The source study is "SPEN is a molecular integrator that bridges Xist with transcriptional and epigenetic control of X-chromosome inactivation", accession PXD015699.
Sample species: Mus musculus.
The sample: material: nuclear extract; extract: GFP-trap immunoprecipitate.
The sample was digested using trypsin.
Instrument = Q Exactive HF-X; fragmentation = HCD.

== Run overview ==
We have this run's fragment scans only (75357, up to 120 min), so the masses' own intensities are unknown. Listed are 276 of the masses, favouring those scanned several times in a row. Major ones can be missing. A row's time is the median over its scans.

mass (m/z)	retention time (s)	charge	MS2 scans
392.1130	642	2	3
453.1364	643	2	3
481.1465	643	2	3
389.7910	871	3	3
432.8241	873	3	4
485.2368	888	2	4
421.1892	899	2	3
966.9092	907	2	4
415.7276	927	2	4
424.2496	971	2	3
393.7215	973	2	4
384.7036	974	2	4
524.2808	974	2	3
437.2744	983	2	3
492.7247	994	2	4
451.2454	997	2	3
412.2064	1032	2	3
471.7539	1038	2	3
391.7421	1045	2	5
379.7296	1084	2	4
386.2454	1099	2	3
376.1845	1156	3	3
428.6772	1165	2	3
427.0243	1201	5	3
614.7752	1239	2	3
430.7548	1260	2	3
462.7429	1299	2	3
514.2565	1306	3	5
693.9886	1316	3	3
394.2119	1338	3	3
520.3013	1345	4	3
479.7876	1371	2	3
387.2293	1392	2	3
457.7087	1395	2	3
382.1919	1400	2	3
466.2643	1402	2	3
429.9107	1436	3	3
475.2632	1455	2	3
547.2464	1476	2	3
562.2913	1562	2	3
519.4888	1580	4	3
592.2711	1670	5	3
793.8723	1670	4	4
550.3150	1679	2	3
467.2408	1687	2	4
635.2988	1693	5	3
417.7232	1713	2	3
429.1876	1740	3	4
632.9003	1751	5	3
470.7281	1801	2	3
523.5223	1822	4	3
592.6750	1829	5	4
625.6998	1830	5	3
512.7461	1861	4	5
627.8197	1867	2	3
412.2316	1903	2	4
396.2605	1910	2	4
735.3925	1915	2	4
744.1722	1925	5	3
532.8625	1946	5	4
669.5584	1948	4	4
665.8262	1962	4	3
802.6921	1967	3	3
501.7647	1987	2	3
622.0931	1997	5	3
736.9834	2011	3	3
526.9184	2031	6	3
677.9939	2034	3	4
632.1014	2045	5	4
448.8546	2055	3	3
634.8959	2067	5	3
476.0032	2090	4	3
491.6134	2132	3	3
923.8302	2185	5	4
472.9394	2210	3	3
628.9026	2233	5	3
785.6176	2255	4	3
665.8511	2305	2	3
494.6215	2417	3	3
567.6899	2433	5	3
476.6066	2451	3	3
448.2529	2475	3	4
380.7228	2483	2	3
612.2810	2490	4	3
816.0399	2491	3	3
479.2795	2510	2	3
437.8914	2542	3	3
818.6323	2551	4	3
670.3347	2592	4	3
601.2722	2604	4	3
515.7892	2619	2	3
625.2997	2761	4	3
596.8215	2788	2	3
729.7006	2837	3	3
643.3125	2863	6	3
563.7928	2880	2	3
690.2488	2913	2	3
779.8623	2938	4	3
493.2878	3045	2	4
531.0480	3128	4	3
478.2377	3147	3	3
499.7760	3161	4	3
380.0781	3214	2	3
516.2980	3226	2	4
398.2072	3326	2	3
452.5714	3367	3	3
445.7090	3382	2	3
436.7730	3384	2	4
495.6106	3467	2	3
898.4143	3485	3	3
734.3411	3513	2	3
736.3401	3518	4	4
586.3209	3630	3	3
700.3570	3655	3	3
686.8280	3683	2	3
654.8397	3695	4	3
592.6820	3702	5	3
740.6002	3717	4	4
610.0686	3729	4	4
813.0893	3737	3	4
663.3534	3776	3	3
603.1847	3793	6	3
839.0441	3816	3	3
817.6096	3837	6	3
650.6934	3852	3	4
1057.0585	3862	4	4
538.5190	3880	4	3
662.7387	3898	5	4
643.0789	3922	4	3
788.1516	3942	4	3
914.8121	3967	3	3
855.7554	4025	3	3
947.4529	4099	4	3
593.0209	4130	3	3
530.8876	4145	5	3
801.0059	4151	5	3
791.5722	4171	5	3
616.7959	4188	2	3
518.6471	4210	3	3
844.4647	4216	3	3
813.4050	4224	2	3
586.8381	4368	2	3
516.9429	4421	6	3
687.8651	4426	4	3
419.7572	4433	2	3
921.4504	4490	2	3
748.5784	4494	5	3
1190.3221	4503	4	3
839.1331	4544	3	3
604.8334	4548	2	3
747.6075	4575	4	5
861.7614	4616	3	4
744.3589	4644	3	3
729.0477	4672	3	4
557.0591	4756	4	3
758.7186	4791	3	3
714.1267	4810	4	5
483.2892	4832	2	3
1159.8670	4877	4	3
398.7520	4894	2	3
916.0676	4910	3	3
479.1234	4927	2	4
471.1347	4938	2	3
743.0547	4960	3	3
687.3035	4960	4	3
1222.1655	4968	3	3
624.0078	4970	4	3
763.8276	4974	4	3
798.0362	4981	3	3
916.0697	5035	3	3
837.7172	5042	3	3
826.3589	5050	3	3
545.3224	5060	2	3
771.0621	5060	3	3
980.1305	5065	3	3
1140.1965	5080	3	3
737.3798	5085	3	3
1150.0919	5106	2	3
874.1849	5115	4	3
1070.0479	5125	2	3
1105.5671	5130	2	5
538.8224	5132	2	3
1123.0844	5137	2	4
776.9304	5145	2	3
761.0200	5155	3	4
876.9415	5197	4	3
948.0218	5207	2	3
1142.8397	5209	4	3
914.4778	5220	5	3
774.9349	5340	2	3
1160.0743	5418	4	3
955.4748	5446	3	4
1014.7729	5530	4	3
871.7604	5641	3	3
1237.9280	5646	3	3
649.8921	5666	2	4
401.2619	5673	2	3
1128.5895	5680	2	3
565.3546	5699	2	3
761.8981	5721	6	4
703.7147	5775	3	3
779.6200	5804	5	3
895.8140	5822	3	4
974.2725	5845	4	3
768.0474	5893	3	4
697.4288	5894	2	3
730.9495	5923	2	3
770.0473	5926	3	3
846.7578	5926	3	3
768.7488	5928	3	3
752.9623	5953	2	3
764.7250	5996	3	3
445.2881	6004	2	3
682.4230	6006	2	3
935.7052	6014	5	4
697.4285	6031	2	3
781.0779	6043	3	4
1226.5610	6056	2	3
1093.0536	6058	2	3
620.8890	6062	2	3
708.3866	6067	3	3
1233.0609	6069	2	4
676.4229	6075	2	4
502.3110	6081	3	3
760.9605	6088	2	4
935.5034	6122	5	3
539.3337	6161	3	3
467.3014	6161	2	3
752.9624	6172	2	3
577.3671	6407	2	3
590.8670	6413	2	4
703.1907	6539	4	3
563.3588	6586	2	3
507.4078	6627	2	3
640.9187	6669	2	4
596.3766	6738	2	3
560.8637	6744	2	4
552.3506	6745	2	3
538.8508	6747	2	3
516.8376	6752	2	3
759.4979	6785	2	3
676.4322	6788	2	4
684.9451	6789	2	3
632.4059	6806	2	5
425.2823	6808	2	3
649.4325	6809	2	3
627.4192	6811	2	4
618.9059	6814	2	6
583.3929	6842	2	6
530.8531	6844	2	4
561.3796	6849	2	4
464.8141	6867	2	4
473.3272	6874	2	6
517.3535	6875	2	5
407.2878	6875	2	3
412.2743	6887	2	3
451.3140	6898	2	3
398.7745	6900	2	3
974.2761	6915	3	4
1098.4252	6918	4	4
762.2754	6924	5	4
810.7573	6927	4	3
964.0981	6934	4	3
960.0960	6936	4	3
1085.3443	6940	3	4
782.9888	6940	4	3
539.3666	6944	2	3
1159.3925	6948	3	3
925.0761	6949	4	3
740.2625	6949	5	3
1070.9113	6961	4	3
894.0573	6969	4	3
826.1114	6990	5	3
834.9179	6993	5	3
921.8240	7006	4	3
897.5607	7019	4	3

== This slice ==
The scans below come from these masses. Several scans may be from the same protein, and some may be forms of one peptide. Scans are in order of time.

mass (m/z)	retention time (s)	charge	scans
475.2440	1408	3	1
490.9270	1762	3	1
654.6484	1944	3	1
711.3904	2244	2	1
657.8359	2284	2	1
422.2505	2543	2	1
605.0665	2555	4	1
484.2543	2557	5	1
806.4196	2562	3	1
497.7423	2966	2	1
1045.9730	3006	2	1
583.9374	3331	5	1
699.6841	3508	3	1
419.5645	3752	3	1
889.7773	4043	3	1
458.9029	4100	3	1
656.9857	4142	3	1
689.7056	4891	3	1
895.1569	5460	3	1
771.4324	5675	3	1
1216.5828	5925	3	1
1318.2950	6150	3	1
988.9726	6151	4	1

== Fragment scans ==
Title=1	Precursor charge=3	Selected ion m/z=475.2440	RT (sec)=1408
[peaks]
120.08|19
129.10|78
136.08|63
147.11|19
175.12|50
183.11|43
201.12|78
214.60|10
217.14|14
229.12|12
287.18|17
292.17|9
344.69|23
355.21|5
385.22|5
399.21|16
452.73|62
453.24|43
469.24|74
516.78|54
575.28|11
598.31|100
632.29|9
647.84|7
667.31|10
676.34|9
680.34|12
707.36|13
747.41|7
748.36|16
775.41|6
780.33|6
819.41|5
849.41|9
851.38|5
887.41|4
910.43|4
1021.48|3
Potential peptides:
1) EVYKSEDRLER [99%]
Peak identities: y9++ (598.31), a2 (201.12), precursor-H2O+++ (469.24), immonium Y (136.08), y7++ (452.73), y8++ (516.78), y1 (175.12), y5++ (344.69), y4++ (287.18), y9+++ (399.21), b2 (229.12), int YK (292.17), y10++ (647.84), int DRL (385.22), b7 (851.38)

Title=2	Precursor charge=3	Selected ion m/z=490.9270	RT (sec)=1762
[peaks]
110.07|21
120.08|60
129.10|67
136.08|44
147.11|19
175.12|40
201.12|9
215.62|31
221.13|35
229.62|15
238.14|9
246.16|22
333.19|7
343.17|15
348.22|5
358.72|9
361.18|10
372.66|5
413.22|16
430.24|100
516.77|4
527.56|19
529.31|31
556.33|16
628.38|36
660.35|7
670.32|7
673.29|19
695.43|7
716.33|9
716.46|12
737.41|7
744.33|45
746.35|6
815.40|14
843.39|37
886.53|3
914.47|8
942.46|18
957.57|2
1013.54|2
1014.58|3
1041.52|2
Potential peptides:
1) RNEESGAVVVPGTR [99%]
Peak identities: y4 (430.24), b7 (744.33), y1 (175.12), b8 (843.39), y6 (628.38), y4++ (215.62), y5 (529.31), b6 (673.29), b9 (942.46), y4-NH3 (413.22), a8 (815.40), a7 (716.33), a9 (914.47), y3 (333.19), b7++ (372.66)

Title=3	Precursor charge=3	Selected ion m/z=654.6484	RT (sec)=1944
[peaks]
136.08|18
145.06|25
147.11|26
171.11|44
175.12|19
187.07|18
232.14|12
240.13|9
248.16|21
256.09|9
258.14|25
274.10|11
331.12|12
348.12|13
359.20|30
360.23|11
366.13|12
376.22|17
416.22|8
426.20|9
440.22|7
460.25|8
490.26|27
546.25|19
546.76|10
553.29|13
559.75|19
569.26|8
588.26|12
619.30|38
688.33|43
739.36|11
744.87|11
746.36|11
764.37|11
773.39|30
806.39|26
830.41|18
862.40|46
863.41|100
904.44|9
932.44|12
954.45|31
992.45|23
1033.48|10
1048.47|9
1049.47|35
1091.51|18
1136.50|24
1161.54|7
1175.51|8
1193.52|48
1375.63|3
Potential peptides:
1) GSGTNGIGNIHSGAWGHPSR [99%]
Peak identities: y13++ (688.33), y9 (954.45), y15++ (773.39), y3 (359.20), b2 (145.06), y1 (175.12), y10 (1091.51), y16++ (830.41), y5 (553.29), y15-H2O++ (764.37), y6 (739.36), y14++ (744.87)

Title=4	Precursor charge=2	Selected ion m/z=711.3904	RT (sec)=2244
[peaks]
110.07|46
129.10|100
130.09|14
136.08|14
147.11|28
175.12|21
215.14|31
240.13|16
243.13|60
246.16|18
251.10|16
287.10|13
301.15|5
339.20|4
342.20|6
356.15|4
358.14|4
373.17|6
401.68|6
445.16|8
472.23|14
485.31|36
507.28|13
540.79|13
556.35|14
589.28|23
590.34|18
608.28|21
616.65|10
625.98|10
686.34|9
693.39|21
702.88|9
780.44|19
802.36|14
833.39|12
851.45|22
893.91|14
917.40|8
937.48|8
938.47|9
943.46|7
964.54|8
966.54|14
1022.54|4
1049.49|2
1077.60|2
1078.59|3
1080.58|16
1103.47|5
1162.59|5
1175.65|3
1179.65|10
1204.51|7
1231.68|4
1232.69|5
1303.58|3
Potential peptides:
1) LEVNSVSHAPQLK [99%]
Peak identities: y1-H2O (129.10), b2 (243.13), immonium H (110.07), y4 (485.31), a2 (215.14), y1 (147.11), y7 (780.44), y10 (1080.58), y1-NH3 (130.09), y9 (966.54), y5 (556.35), y10++ (540.79), y11 (1179.65), precursor-NH3++ (702.88), b9 (937.48), b3 (342.20), int VNS (301.15), b11 (1162.59), int PQL (339.20)

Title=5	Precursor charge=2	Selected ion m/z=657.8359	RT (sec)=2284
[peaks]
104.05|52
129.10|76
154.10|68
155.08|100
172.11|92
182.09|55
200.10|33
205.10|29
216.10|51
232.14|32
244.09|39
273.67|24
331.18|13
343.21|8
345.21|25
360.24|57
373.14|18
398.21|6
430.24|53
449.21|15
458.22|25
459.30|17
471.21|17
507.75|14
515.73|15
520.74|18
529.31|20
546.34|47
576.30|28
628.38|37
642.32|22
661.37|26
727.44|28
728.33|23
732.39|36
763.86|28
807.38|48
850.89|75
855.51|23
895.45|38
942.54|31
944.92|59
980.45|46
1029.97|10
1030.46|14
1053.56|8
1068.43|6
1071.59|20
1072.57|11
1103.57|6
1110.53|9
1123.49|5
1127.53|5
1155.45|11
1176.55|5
Compared with scan 2, this peptide measures about 156.10 Da lighter. Shared peaks include scan 2's y4, y5 and y6.
Potential peptides:
1) NEESGAVVVPGTR [99%]
Peak identities: y4 (430.24), a2 (216.10), b2 (244.09), y6 (628.38), y10 (942.54), y7 (727.44), y9 (855.51), y11 (1071.59), y5 (529.31), b3 (373.14), y11-H2O (1053.56)

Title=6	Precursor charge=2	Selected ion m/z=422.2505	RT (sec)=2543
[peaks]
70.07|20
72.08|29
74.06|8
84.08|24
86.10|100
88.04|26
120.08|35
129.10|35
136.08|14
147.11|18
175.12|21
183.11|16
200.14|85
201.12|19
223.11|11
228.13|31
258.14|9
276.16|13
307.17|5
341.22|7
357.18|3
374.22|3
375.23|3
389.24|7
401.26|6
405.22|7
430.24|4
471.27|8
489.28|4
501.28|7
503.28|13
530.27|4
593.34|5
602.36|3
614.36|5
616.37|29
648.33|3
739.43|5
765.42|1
Potential peptides:
1) NILNIEK [99%]
Peak identities: immonium L/I (86.10), a2 (200.14), y1-H2O (129.10), b2 (228.13), y5 (616.37), immonium K-NH3 (84.08), y1 (147.11), y4 (503.28), y2 (276.16), y2-H2O (258.14), b3 (341.22), y3 (389.24), int NIE (357.18)

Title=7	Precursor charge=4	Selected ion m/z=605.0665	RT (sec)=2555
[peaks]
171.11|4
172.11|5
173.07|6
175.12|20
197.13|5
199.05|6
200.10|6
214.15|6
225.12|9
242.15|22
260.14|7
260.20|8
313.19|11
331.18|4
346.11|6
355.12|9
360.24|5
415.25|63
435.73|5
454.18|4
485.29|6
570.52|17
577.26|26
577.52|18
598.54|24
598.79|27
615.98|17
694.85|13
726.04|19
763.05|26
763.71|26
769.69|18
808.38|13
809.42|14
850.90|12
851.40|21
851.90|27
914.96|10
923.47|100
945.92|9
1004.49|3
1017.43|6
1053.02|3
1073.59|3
Potential peptides:
1) IQAMKPMTKEEWDARQSVIR [90%]
Peak identities: y15++ (923.47), y7++ (415.25), b2 (242.15), y1 (175.12), y18+++ (726.04), y15+++ (615.98), y13++ (809.42), y11++ (694.85), b3 (313.19), y15-NH3++ (914.96), b2-NH3 (225.12), int MK (260.14), int QA (200.10), a2 (214.15), int QA-CO (172.11)

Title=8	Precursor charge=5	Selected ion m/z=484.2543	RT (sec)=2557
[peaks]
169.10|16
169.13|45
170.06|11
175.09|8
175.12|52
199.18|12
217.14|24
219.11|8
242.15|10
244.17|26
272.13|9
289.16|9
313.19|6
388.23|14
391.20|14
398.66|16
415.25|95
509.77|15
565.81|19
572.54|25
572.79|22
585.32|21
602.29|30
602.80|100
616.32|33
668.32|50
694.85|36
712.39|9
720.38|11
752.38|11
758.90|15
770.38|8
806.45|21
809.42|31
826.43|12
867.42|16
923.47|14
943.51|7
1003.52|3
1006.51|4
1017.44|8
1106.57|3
Same neutral mass as scan 7, at another charge and at about the same time. The peaks in common include that scan's b2, b3, y1, y7++, y11++, y13++ and y15++.
Potential peptides:
1) IQAMKPMTKEEWDARQSVIR [90%]
Peak identities: y7++ (415.25), y1 (175.12), y11++ (694.85), y13++ (809.42), y9++ (565.81), y12++ (758.90), y15++ (923.47), b2 (242.15), b3 (313.19)

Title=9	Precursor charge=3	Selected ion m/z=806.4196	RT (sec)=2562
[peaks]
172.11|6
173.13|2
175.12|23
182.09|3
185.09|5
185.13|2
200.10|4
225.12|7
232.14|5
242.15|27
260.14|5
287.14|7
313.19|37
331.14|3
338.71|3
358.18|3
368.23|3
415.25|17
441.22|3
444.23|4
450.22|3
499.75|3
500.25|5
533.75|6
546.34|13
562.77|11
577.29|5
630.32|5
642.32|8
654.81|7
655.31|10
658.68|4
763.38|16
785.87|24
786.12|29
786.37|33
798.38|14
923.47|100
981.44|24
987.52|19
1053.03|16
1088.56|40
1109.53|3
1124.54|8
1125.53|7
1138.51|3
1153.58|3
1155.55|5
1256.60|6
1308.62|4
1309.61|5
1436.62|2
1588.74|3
Same neutral mass as scan 7, in a different charge state and at about the same time. Shared peaks include that scan's b2, b3, y1, y7++ and y15++.
Potential peptides:
1) IQAMKPMTKEEWDARQSVIR [90%]
Peak identities: y15++ (923.47), y18++ (1088.56), b3 (313.19), b13-NH3++ (786.37), b2 (242.15), b13-H2O++ (785.87), y1 (175.12), y16++ (987.52), y7++ (415.25), y17++ (1053.03), b2-NH3 (225.12), int QA-CO (172.11), int MK (260.14), b4 (444.23), int QA (200.10), b13 (1588.74)

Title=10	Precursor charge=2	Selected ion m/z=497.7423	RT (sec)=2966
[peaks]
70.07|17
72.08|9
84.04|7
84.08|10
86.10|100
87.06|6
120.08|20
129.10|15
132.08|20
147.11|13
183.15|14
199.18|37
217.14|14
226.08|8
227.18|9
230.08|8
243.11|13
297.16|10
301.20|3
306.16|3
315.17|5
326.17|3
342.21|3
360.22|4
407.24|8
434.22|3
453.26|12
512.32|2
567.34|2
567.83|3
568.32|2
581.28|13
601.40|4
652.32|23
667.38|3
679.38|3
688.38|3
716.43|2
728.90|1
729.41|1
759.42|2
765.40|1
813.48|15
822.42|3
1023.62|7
Potential peptides:
1) GDGLAFQMR [99%]
Peak identities: immonium L/I (86.10), y5 (652.32), immonium F (120.08), y4 (581.28), b3 (230.08), immonium Q-NH3 (84.04), y3 (434.22), y7 (822.42), y2 (306.16), y6 (765.40)

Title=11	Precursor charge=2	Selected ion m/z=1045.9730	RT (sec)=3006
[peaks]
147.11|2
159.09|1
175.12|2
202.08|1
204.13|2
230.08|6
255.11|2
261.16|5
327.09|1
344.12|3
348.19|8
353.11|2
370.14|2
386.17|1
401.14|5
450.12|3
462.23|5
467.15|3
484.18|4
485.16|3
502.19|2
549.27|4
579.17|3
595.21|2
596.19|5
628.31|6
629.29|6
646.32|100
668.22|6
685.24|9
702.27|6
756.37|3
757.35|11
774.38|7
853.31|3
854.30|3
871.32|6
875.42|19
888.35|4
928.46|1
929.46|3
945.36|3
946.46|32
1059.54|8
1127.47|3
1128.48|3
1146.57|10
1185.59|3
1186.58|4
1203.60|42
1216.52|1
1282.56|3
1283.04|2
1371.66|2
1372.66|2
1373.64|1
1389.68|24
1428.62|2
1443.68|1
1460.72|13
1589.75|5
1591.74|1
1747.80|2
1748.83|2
Potential peptides:
1) NDNGTEAWGSIATQPSNSGGK [99%]
Peak identities: y7 (646.32), y13 (1203.60), y10 (946.46), y14 (1389.68), y9 (875.42), y15 (1460.72), y8-NH3 (757.35), y12 (1146.57), b7-NH3 (685.24), y11 (1059.54), y4 (348.19), y8 (774.38), y7-NH3 (629.29), b7 (702.27), y7-H2O (628.31), b2 (230.08), b8-NH3 (871.32), y3 (261.16), y16 (1589.75), y5 (462.23), b4 (401.14), b8 (888.35), b5-H2O (484.18), y13-NH3 (1186.58), y6 (549.27), y13-H2O (1185.59), b5-NH3 (485.16), b11-H2O isotope (1128.48), b11-H2O (1127.47), b3 (344.12), b5 (502.19), y14-NH3 (1372.66), y1 (147.11), y2 (204.13), y14-H2O (1371.66), y15-NH3 (1443.68), b3-NH3 (327.09), y10-H2O (928.46), a2 (202.08), int PSNS (386.17), immonium W (159.09), b12 (1216.52)

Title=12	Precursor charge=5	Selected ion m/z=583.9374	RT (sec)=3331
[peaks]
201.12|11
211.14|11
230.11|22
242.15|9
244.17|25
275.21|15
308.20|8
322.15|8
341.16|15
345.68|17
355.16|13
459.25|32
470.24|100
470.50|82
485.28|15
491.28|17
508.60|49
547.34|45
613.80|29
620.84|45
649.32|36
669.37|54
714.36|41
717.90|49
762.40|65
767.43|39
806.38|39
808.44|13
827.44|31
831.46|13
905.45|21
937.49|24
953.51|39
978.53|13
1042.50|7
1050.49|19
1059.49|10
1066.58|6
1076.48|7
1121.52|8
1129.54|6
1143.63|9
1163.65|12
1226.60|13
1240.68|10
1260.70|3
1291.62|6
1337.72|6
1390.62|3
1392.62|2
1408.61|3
Potential peptides:
1) QLAQALLVKQPPPPPPPPHLSLHPSAGK [90%]
Peak identities: y13++ (669.37), y14++ (717.90), b10++ (547.34), y12++ (620.84), y5 (459.25), y12 (1240.68), b2 (242.15), y11 (1143.63), int HPS (322.15), y13 (1337.72)
Apparently also in the isolation window: QGDVYRQGATPPIWYLTDKK (4+), giving y2 (275.21), y4 (491.28), y6 (767.43), y7 (953.51), y9 (1163.65), y10 (1260.70)

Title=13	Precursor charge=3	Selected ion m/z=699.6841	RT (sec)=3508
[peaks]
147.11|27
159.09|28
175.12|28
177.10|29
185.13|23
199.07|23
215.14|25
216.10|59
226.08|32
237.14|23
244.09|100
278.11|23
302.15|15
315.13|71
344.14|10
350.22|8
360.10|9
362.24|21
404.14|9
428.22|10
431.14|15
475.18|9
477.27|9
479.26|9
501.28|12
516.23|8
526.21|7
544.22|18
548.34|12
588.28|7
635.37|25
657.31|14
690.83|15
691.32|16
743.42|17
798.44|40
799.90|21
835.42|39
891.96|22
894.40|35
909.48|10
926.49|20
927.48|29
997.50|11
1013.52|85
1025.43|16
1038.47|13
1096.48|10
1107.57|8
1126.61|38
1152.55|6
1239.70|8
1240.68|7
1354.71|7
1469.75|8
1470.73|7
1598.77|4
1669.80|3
Potential peptides:
1) NEALAEDDLLSQYSSVSKK [99%]
Peak identities: b2 (244.09), y9 (1013.52), b3 (315.13), a2 (216.10), y7 (798.44), y15++ (835.42), y10 (1126.61), b2-H2O (226.08), y17++ (927.48), y1 (147.11), y6 (635.37), int AL (185.13), y16++ (891.96), y3 (362.24), y14++ (799.90), y8 (926.49), int AEDD (431.14), y5 (548.34), b4 (428.22), int DDL (344.14), int EDD (360.10), y11 (1239.70), y13 (1469.75), y12 (1354.71)

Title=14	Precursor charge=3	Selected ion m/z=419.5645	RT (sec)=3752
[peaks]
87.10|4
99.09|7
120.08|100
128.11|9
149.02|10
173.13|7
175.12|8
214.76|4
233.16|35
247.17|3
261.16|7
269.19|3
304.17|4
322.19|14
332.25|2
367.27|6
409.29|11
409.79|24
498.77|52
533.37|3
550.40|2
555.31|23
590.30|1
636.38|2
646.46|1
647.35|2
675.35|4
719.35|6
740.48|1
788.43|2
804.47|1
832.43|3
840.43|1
Potential peptides:
1) FLFLEREFR [99%]
Peak identities: immonium F (120.08), y7++ (498.77), a2 (233.16), y8++ (555.31), y2 (322.19), y1 (175.12), b2 (261.16), y5-NH3 (719.35), y4++ (304.17), y6-NH3 (832.43), y4-NH3 (590.30)

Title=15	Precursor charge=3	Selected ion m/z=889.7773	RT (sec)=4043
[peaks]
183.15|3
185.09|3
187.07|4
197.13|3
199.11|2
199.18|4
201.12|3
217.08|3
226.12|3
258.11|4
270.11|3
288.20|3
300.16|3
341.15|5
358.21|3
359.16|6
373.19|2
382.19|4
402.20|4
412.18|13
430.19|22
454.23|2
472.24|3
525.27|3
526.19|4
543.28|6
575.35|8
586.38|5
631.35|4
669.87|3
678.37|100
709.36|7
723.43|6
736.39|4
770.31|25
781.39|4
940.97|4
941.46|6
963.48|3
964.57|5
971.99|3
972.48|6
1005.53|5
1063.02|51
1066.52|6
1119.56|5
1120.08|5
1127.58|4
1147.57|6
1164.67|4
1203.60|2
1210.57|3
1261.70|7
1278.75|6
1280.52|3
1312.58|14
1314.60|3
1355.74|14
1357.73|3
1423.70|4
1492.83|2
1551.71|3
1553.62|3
Potential peptides:
1) AADTAIPFHSADDPPRPAFDSLLSR [90%]
Peak identities: y12++ (678.37), y19++ (1063.02), b5 (430.19), y12 (1355.74), b13 (1312.58), b5-H2O (412.18), y5 (575.35), b6 (543.28), b4 (359.16), y17++ isotope (941.46), y20++ (1119.56), y9 (1005.53), b4-H2O (341.15), b3 (258.11), int PFH (382.19), y17++ (940.97), a5 (402.20), int AD (187.07), y3-NH3 (358.21), b6-H2O (525.27), y12-NH3++ (669.87), int DT (217.08), int SL (201.12), b23++ (1203.60)

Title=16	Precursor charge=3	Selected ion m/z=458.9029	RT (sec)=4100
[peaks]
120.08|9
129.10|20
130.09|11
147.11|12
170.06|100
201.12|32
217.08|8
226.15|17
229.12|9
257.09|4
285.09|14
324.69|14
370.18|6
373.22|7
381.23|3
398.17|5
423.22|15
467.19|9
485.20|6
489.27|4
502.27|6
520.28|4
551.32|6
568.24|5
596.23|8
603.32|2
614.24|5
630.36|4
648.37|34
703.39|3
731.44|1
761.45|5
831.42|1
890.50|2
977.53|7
Potential peptides:
1) EASPDNLFPEKK [85%]
2) EASPDNLPFEKK [5%]
The peaks leave doubt about the order of one residue pair.
Peak identities (best match): y5 (648.37), y1-H2O (129.10), y5++ (324.69), y1 (147.11), y1-NH3 (130.09), immonium F (120.08), b6-H2O (596.23), int FPEK (502.27), y6 (761.45), b6 (614.24), y5-H2O (630.36), y6++ (381.23)

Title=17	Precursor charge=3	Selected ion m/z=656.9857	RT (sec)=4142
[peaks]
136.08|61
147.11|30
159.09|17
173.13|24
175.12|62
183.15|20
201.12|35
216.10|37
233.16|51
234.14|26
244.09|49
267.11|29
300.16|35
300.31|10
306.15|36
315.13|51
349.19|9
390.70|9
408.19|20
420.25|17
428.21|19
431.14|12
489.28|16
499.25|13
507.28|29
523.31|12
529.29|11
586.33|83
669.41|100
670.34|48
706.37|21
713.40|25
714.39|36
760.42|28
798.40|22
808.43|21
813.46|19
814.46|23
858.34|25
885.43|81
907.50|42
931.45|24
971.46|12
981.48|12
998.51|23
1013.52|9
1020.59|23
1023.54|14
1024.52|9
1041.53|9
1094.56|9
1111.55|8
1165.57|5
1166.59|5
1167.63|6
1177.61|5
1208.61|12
Against scan 13, the neutral mass is about 128.10 Da lighter. The peaks in common include that scan's b2, b3, b4 and y1. Shifted by that mass: scan 13's y3 to 234.14 (y2 here), y5 to 420.25 (y4 here), y6 to 507.28 (y5 here), y7 to 670.34 (y6 here), y8 to 798.40 (y7 here).
Potential peptides:
1) NEALAEDDLLSQYSSVSK [99%]
Peak identities: y8 (885.43), immonium Y (136.08), b3 (315.13), b2 (244.09), y6 (670.34), a2 (216.10), y1 (147.11), y5 (507.28), y2 (234.14), b8 (858.34), y9 (998.51), y7 (798.40), b4 (428.21), y4 (420.25), b5 (499.25), y11-H2O (1208.61), int AEDD (431.14), y9-NH3 (981.48), y7-H2O++ (390.70)

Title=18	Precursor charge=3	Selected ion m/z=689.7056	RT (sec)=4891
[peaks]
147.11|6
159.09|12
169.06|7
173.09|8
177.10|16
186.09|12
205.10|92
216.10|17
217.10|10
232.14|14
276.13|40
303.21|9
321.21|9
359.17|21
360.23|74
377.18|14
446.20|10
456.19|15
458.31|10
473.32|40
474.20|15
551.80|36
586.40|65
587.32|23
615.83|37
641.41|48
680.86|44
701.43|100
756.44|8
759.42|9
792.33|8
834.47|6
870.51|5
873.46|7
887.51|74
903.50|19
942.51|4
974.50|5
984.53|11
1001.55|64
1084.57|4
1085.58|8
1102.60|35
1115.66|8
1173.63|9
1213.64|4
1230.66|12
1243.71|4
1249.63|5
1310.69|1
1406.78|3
Potential peptides:
1) ANNTFLYQLVFDPIQRK [90%]
Peak identities: y5 (641.41), y7 (903.50), b2 (186.09), y2 (303.21), y5++ (321.21), y6 (756.44), y9 (1115.66), b2-NH3 (169.06), y1 (147.11), y10 (1243.71), y11 (1406.78)

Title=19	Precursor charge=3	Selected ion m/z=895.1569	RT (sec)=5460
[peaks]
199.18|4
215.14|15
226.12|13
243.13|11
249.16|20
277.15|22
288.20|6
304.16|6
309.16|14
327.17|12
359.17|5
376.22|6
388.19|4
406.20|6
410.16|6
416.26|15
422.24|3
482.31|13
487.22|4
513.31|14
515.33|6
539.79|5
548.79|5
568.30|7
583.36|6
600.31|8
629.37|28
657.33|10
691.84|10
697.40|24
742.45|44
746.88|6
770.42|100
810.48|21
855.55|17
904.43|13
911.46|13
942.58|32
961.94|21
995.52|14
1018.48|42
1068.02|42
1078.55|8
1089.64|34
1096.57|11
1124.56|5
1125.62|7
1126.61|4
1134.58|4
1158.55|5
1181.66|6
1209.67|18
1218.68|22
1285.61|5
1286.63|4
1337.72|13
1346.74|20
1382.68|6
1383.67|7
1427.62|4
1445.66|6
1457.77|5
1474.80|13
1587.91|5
Potential peptides:
1) RSDQLGLPQTLQQEFSLINVQIR [99%]
Peak identities: b7 (770.42), y9 (1089.64), y8 (942.58), y5 (629.37), y10 (1218.68), y11 (1346.74), b11 (1209.67), y7 (855.55), y3 (416.26), int TL (215.14), int PQT-H2O (309.16), b9 (995.52), int PQ (226.12), y12 (1474.80), b12 (1337.72), int PQT (327.17), b10 (1096.57), b6 (657.33), b5 (600.31), b10-H2O (1078.55), int PQTLQ (568.30), a11 (1181.66), y2 (288.20), y4 (515.33), b10++ (548.79), y12-NH3 (1457.77), b3 (359.17), b10-H2O++ (539.79), b4 (487.22)

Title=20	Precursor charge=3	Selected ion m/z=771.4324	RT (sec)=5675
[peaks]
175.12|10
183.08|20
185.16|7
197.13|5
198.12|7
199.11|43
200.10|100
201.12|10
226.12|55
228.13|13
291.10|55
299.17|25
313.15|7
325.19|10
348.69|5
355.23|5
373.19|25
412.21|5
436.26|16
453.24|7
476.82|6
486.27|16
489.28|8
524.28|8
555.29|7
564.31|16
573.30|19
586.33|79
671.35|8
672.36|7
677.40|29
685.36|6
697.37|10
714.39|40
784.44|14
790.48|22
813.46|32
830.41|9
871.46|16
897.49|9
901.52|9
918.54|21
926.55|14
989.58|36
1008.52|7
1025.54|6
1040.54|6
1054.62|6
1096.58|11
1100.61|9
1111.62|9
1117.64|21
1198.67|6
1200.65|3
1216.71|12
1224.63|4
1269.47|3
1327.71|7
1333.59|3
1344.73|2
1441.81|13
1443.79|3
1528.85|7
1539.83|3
Potential peptides:
1) AQVPQFLSPQVQAQLLQFAAK [99%]
Peak identities: b2 (200.10), int PQ (226.12), y9 (989.58), y6 (677.40), int PQF (373.19), b3 (299.17), y7 (790.48), y8 (918.54), y10 (1117.64), b2-NH3 (183.08), int PQFLS (573.30), y4 (436.26), int PQFL (486.27), y5 (564.31), b8 (871.46), b7 (784.44), int QV (228.13), y13 (1441.81), y11 (1216.71), b10 (1096.58), y2-NH3 (201.12), int QVP (325.19), y8-NH3 (901.52), y10-NH3 (1100.61), b5 (524.28), b6 (671.35), int PQ-CO (198.12), int QVPQ (453.24), int SPQ (313.15), y14 (1528.85), int VP (197.13), int QLL (355.23)

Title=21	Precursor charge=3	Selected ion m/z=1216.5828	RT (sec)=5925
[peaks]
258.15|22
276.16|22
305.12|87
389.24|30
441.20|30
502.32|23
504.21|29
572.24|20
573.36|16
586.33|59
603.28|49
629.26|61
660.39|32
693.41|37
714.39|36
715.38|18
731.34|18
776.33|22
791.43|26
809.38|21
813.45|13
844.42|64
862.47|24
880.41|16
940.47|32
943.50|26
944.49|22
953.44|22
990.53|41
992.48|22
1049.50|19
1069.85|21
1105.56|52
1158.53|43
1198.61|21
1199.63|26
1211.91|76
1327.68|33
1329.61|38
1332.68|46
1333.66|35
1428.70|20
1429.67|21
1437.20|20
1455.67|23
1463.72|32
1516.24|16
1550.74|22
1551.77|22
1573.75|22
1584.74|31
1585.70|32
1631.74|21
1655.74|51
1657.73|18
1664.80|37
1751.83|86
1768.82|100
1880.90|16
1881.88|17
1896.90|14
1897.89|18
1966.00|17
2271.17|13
Potential peptides:
1) (pyro)-QLTDMGFPREPAEEALKSNSMNLDQAMSALLEK [99%]
Peak identities: b16 (1768.82), y16 (1751.83), b6 (629.26), y10 (1105.56), b15 (1655.74), y12 (1332.68), b10 (1158.53), y9 (990.53), b24++ (1329.61), y15 (1664.80), y6 (660.39), y17++ (940.47), y13 (1463.72), b4 (441.20), y3 (389.24), y7 (791.43), y8 (862.47), b13 (1455.67), y4 (502.32), y2-H2O (258.15), b18++ (992.48), y2 (276.16), b7 (776.33), y14 (1550.74), b5 (572.24), b19++ (1049.50), b17 isotope (1897.89), y5 (573.36), b17 (1896.90)

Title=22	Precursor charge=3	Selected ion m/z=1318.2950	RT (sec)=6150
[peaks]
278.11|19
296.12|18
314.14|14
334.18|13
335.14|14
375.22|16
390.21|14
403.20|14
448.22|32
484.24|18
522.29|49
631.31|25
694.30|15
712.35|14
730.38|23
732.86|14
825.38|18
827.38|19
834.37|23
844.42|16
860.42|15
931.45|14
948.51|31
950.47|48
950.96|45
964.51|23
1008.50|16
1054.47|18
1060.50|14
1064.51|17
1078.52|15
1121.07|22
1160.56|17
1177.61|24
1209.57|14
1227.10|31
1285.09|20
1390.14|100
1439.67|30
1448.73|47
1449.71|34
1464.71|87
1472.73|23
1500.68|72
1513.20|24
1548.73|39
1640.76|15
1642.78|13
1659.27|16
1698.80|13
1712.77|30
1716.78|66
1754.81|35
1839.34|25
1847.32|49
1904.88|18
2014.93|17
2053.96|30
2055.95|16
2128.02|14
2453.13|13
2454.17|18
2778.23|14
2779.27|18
Potential peptides:
1) ERQQYEGYGFEIPDILDSNTLQTFREWDFDLK [90%]
Peak identities: b12 (1500.68), b30++ (1847.32), y4 (522.29), y15++ (950.47), y20++ (1227.10), b17 (2053.96), b14 (1712.77), b6 (834.37), y18++ (1121.07), int GYG (278.11), b8 (1054.47), y17++ (1064.51), y16 (2014.93), y3 (375.22), b11++ (694.30), y6-H2O++ (403.20), y17 (2128.02)

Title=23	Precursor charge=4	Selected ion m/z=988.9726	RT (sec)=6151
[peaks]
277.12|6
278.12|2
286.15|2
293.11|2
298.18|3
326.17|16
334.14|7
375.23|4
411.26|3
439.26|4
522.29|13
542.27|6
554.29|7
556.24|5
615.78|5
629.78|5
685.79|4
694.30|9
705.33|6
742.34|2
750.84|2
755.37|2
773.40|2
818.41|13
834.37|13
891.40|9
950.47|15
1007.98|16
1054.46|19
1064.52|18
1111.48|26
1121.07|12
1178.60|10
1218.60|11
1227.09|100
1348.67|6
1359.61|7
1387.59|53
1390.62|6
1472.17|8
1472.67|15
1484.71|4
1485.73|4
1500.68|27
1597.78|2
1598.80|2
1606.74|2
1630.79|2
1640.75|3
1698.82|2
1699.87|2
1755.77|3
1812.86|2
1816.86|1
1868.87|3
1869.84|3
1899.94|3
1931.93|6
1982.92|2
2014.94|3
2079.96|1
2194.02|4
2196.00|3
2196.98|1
The same neutral mass as scan 22, in a different charge state and at about the same time. Shared peaks include scan 22's b12, y3, y4, y15++, y16, y17++, y18++ and y20++.
Potential peptides:
1) ERQQYEGYGFEIPDILDSNTLQTFREWDFDLK [99%]
Peak identities: y20++ (1227.09), b11 (1387.59), b12 (1500.68), b9 (1111.48), b8 (1054.46), y17++ (1064.52), y16++ (1007.98), int IPD (326.17), y15++ (950.47), y4 (522.29), y20+++ (818.41), b6 (834.37), y18++ (1121.07), y20-NH3++ (1218.60), b7 (891.40), b11++ (694.30), int GFE (334.14), int FE (277.12), b5 (705.33), b4 (542.27), b10++ (629.78), b9++ (556.24), b11-NH3++ (685.79), y11 (1484.71), int IPDI (439.26), y3 (375.23), y15 (1899.94), y16 (2014.94), b12++ (750.84), b2 (286.15), b12-NH3++ (742.34), y13 (1698.82), y12 (1597.78), int YE (293.11), y14 (1812.86)

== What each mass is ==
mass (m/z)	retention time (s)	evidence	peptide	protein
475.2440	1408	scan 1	EVYKSEDRLER	Znf655
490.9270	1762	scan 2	RNEESGAVVVPGTR	Exo1
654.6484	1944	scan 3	GSGTNGIGNIHSGAWGHPSR	Tnrc6c
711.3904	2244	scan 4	LEVNSVSHAPQLK	Exo1
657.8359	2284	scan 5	NEESGAVVVPGTR	Exo1
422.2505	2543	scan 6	NILNIEK	Tma16
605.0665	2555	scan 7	IQAMKPMTKEEWDARQSVIR	Arl6ip4
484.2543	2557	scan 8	IQAMKPMTKEEWDARQSVIR	Arl6ip4
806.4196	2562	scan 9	IQAMKPMTKEEWDARQSVIR	Arl6ip4
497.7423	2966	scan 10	GDGLAFQMR	Arl6ip4
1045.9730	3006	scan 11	NDNGTEAWGSIATQPSNSGGK	Tnrc6c
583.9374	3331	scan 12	QLAQALLVKQPPPPPPPPHLSLHPSAGK	Tnrc6c
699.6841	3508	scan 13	NEALAEDDLLSQYSSVSKK	Exo1
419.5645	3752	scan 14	FLFLEREFR	Znf655
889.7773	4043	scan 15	AADTAIPFHSADDPPRPAFDSLLSR	Tada2a
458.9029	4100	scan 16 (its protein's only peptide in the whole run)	EASPDNLFPEKK	Ccdc7a (rests on one peptide)
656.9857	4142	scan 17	NEALAEDDLLSQYSSVSK	Exo1
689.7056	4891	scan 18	ANNTFLYQLVFDPIQRK	Exo1
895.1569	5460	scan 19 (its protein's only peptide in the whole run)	RSDQLGLPQTLQQEFSLINVQIR	Wdr59 (rests on one peptide)
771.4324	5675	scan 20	AQVPQFLSPQVQAQLLQFAAK	Tnrc6c
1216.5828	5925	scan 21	(pyro)-QLTDMGFPREPAEEALKSNSMNLDQAMSALLEK	Tnrc6c
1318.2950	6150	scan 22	ERQQYEGYGFEIPDILDSNTLQTFREWDFDLK	Tma16
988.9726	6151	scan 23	ERQQYEGYGFEIPDILDSNTLQTFREWDFDLK	Tma16

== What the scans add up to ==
- Scans 1 and 14: 2 peptides of Zinc finger protein 655 (Znf655, Q9CZP3). These scans cover residues 123-133 and 141-149 of its 541 residues.
- Scans 2, 4, 5, 13, 17 and 18: 6 peptides of Exonuclease 1 (Exo1, Q9QZ11). These scans cover residues 278-294, 378-390, 421-439 and 488-501 of its 837 residues.
- Scans 3, 11, 12, 20 and 21: 5 peptides of Trinucleotide repeat-containing gene 6C protein (Tnrc6c, Q3UHC0). These scans cover residues 314-333, 472-492, 941-973, 1110-1130 and 1205-1232 of its 1690 residues.
- Scans 6, 22 and 23: 2 peptides of Translation machinery-associated protein 16 (Tma16, Q9CR02). These scans cover residues 120-151 and 175-181 of its 221 residues.
- Scans 7, 8, 9 and 10: 2 peptides of ADP-ribosylation factor-like protein 6-interacting protein 4 (Arl6ip4, Q9JM93). These scans cover residues 158-177 and 216-224 of its 229 residues.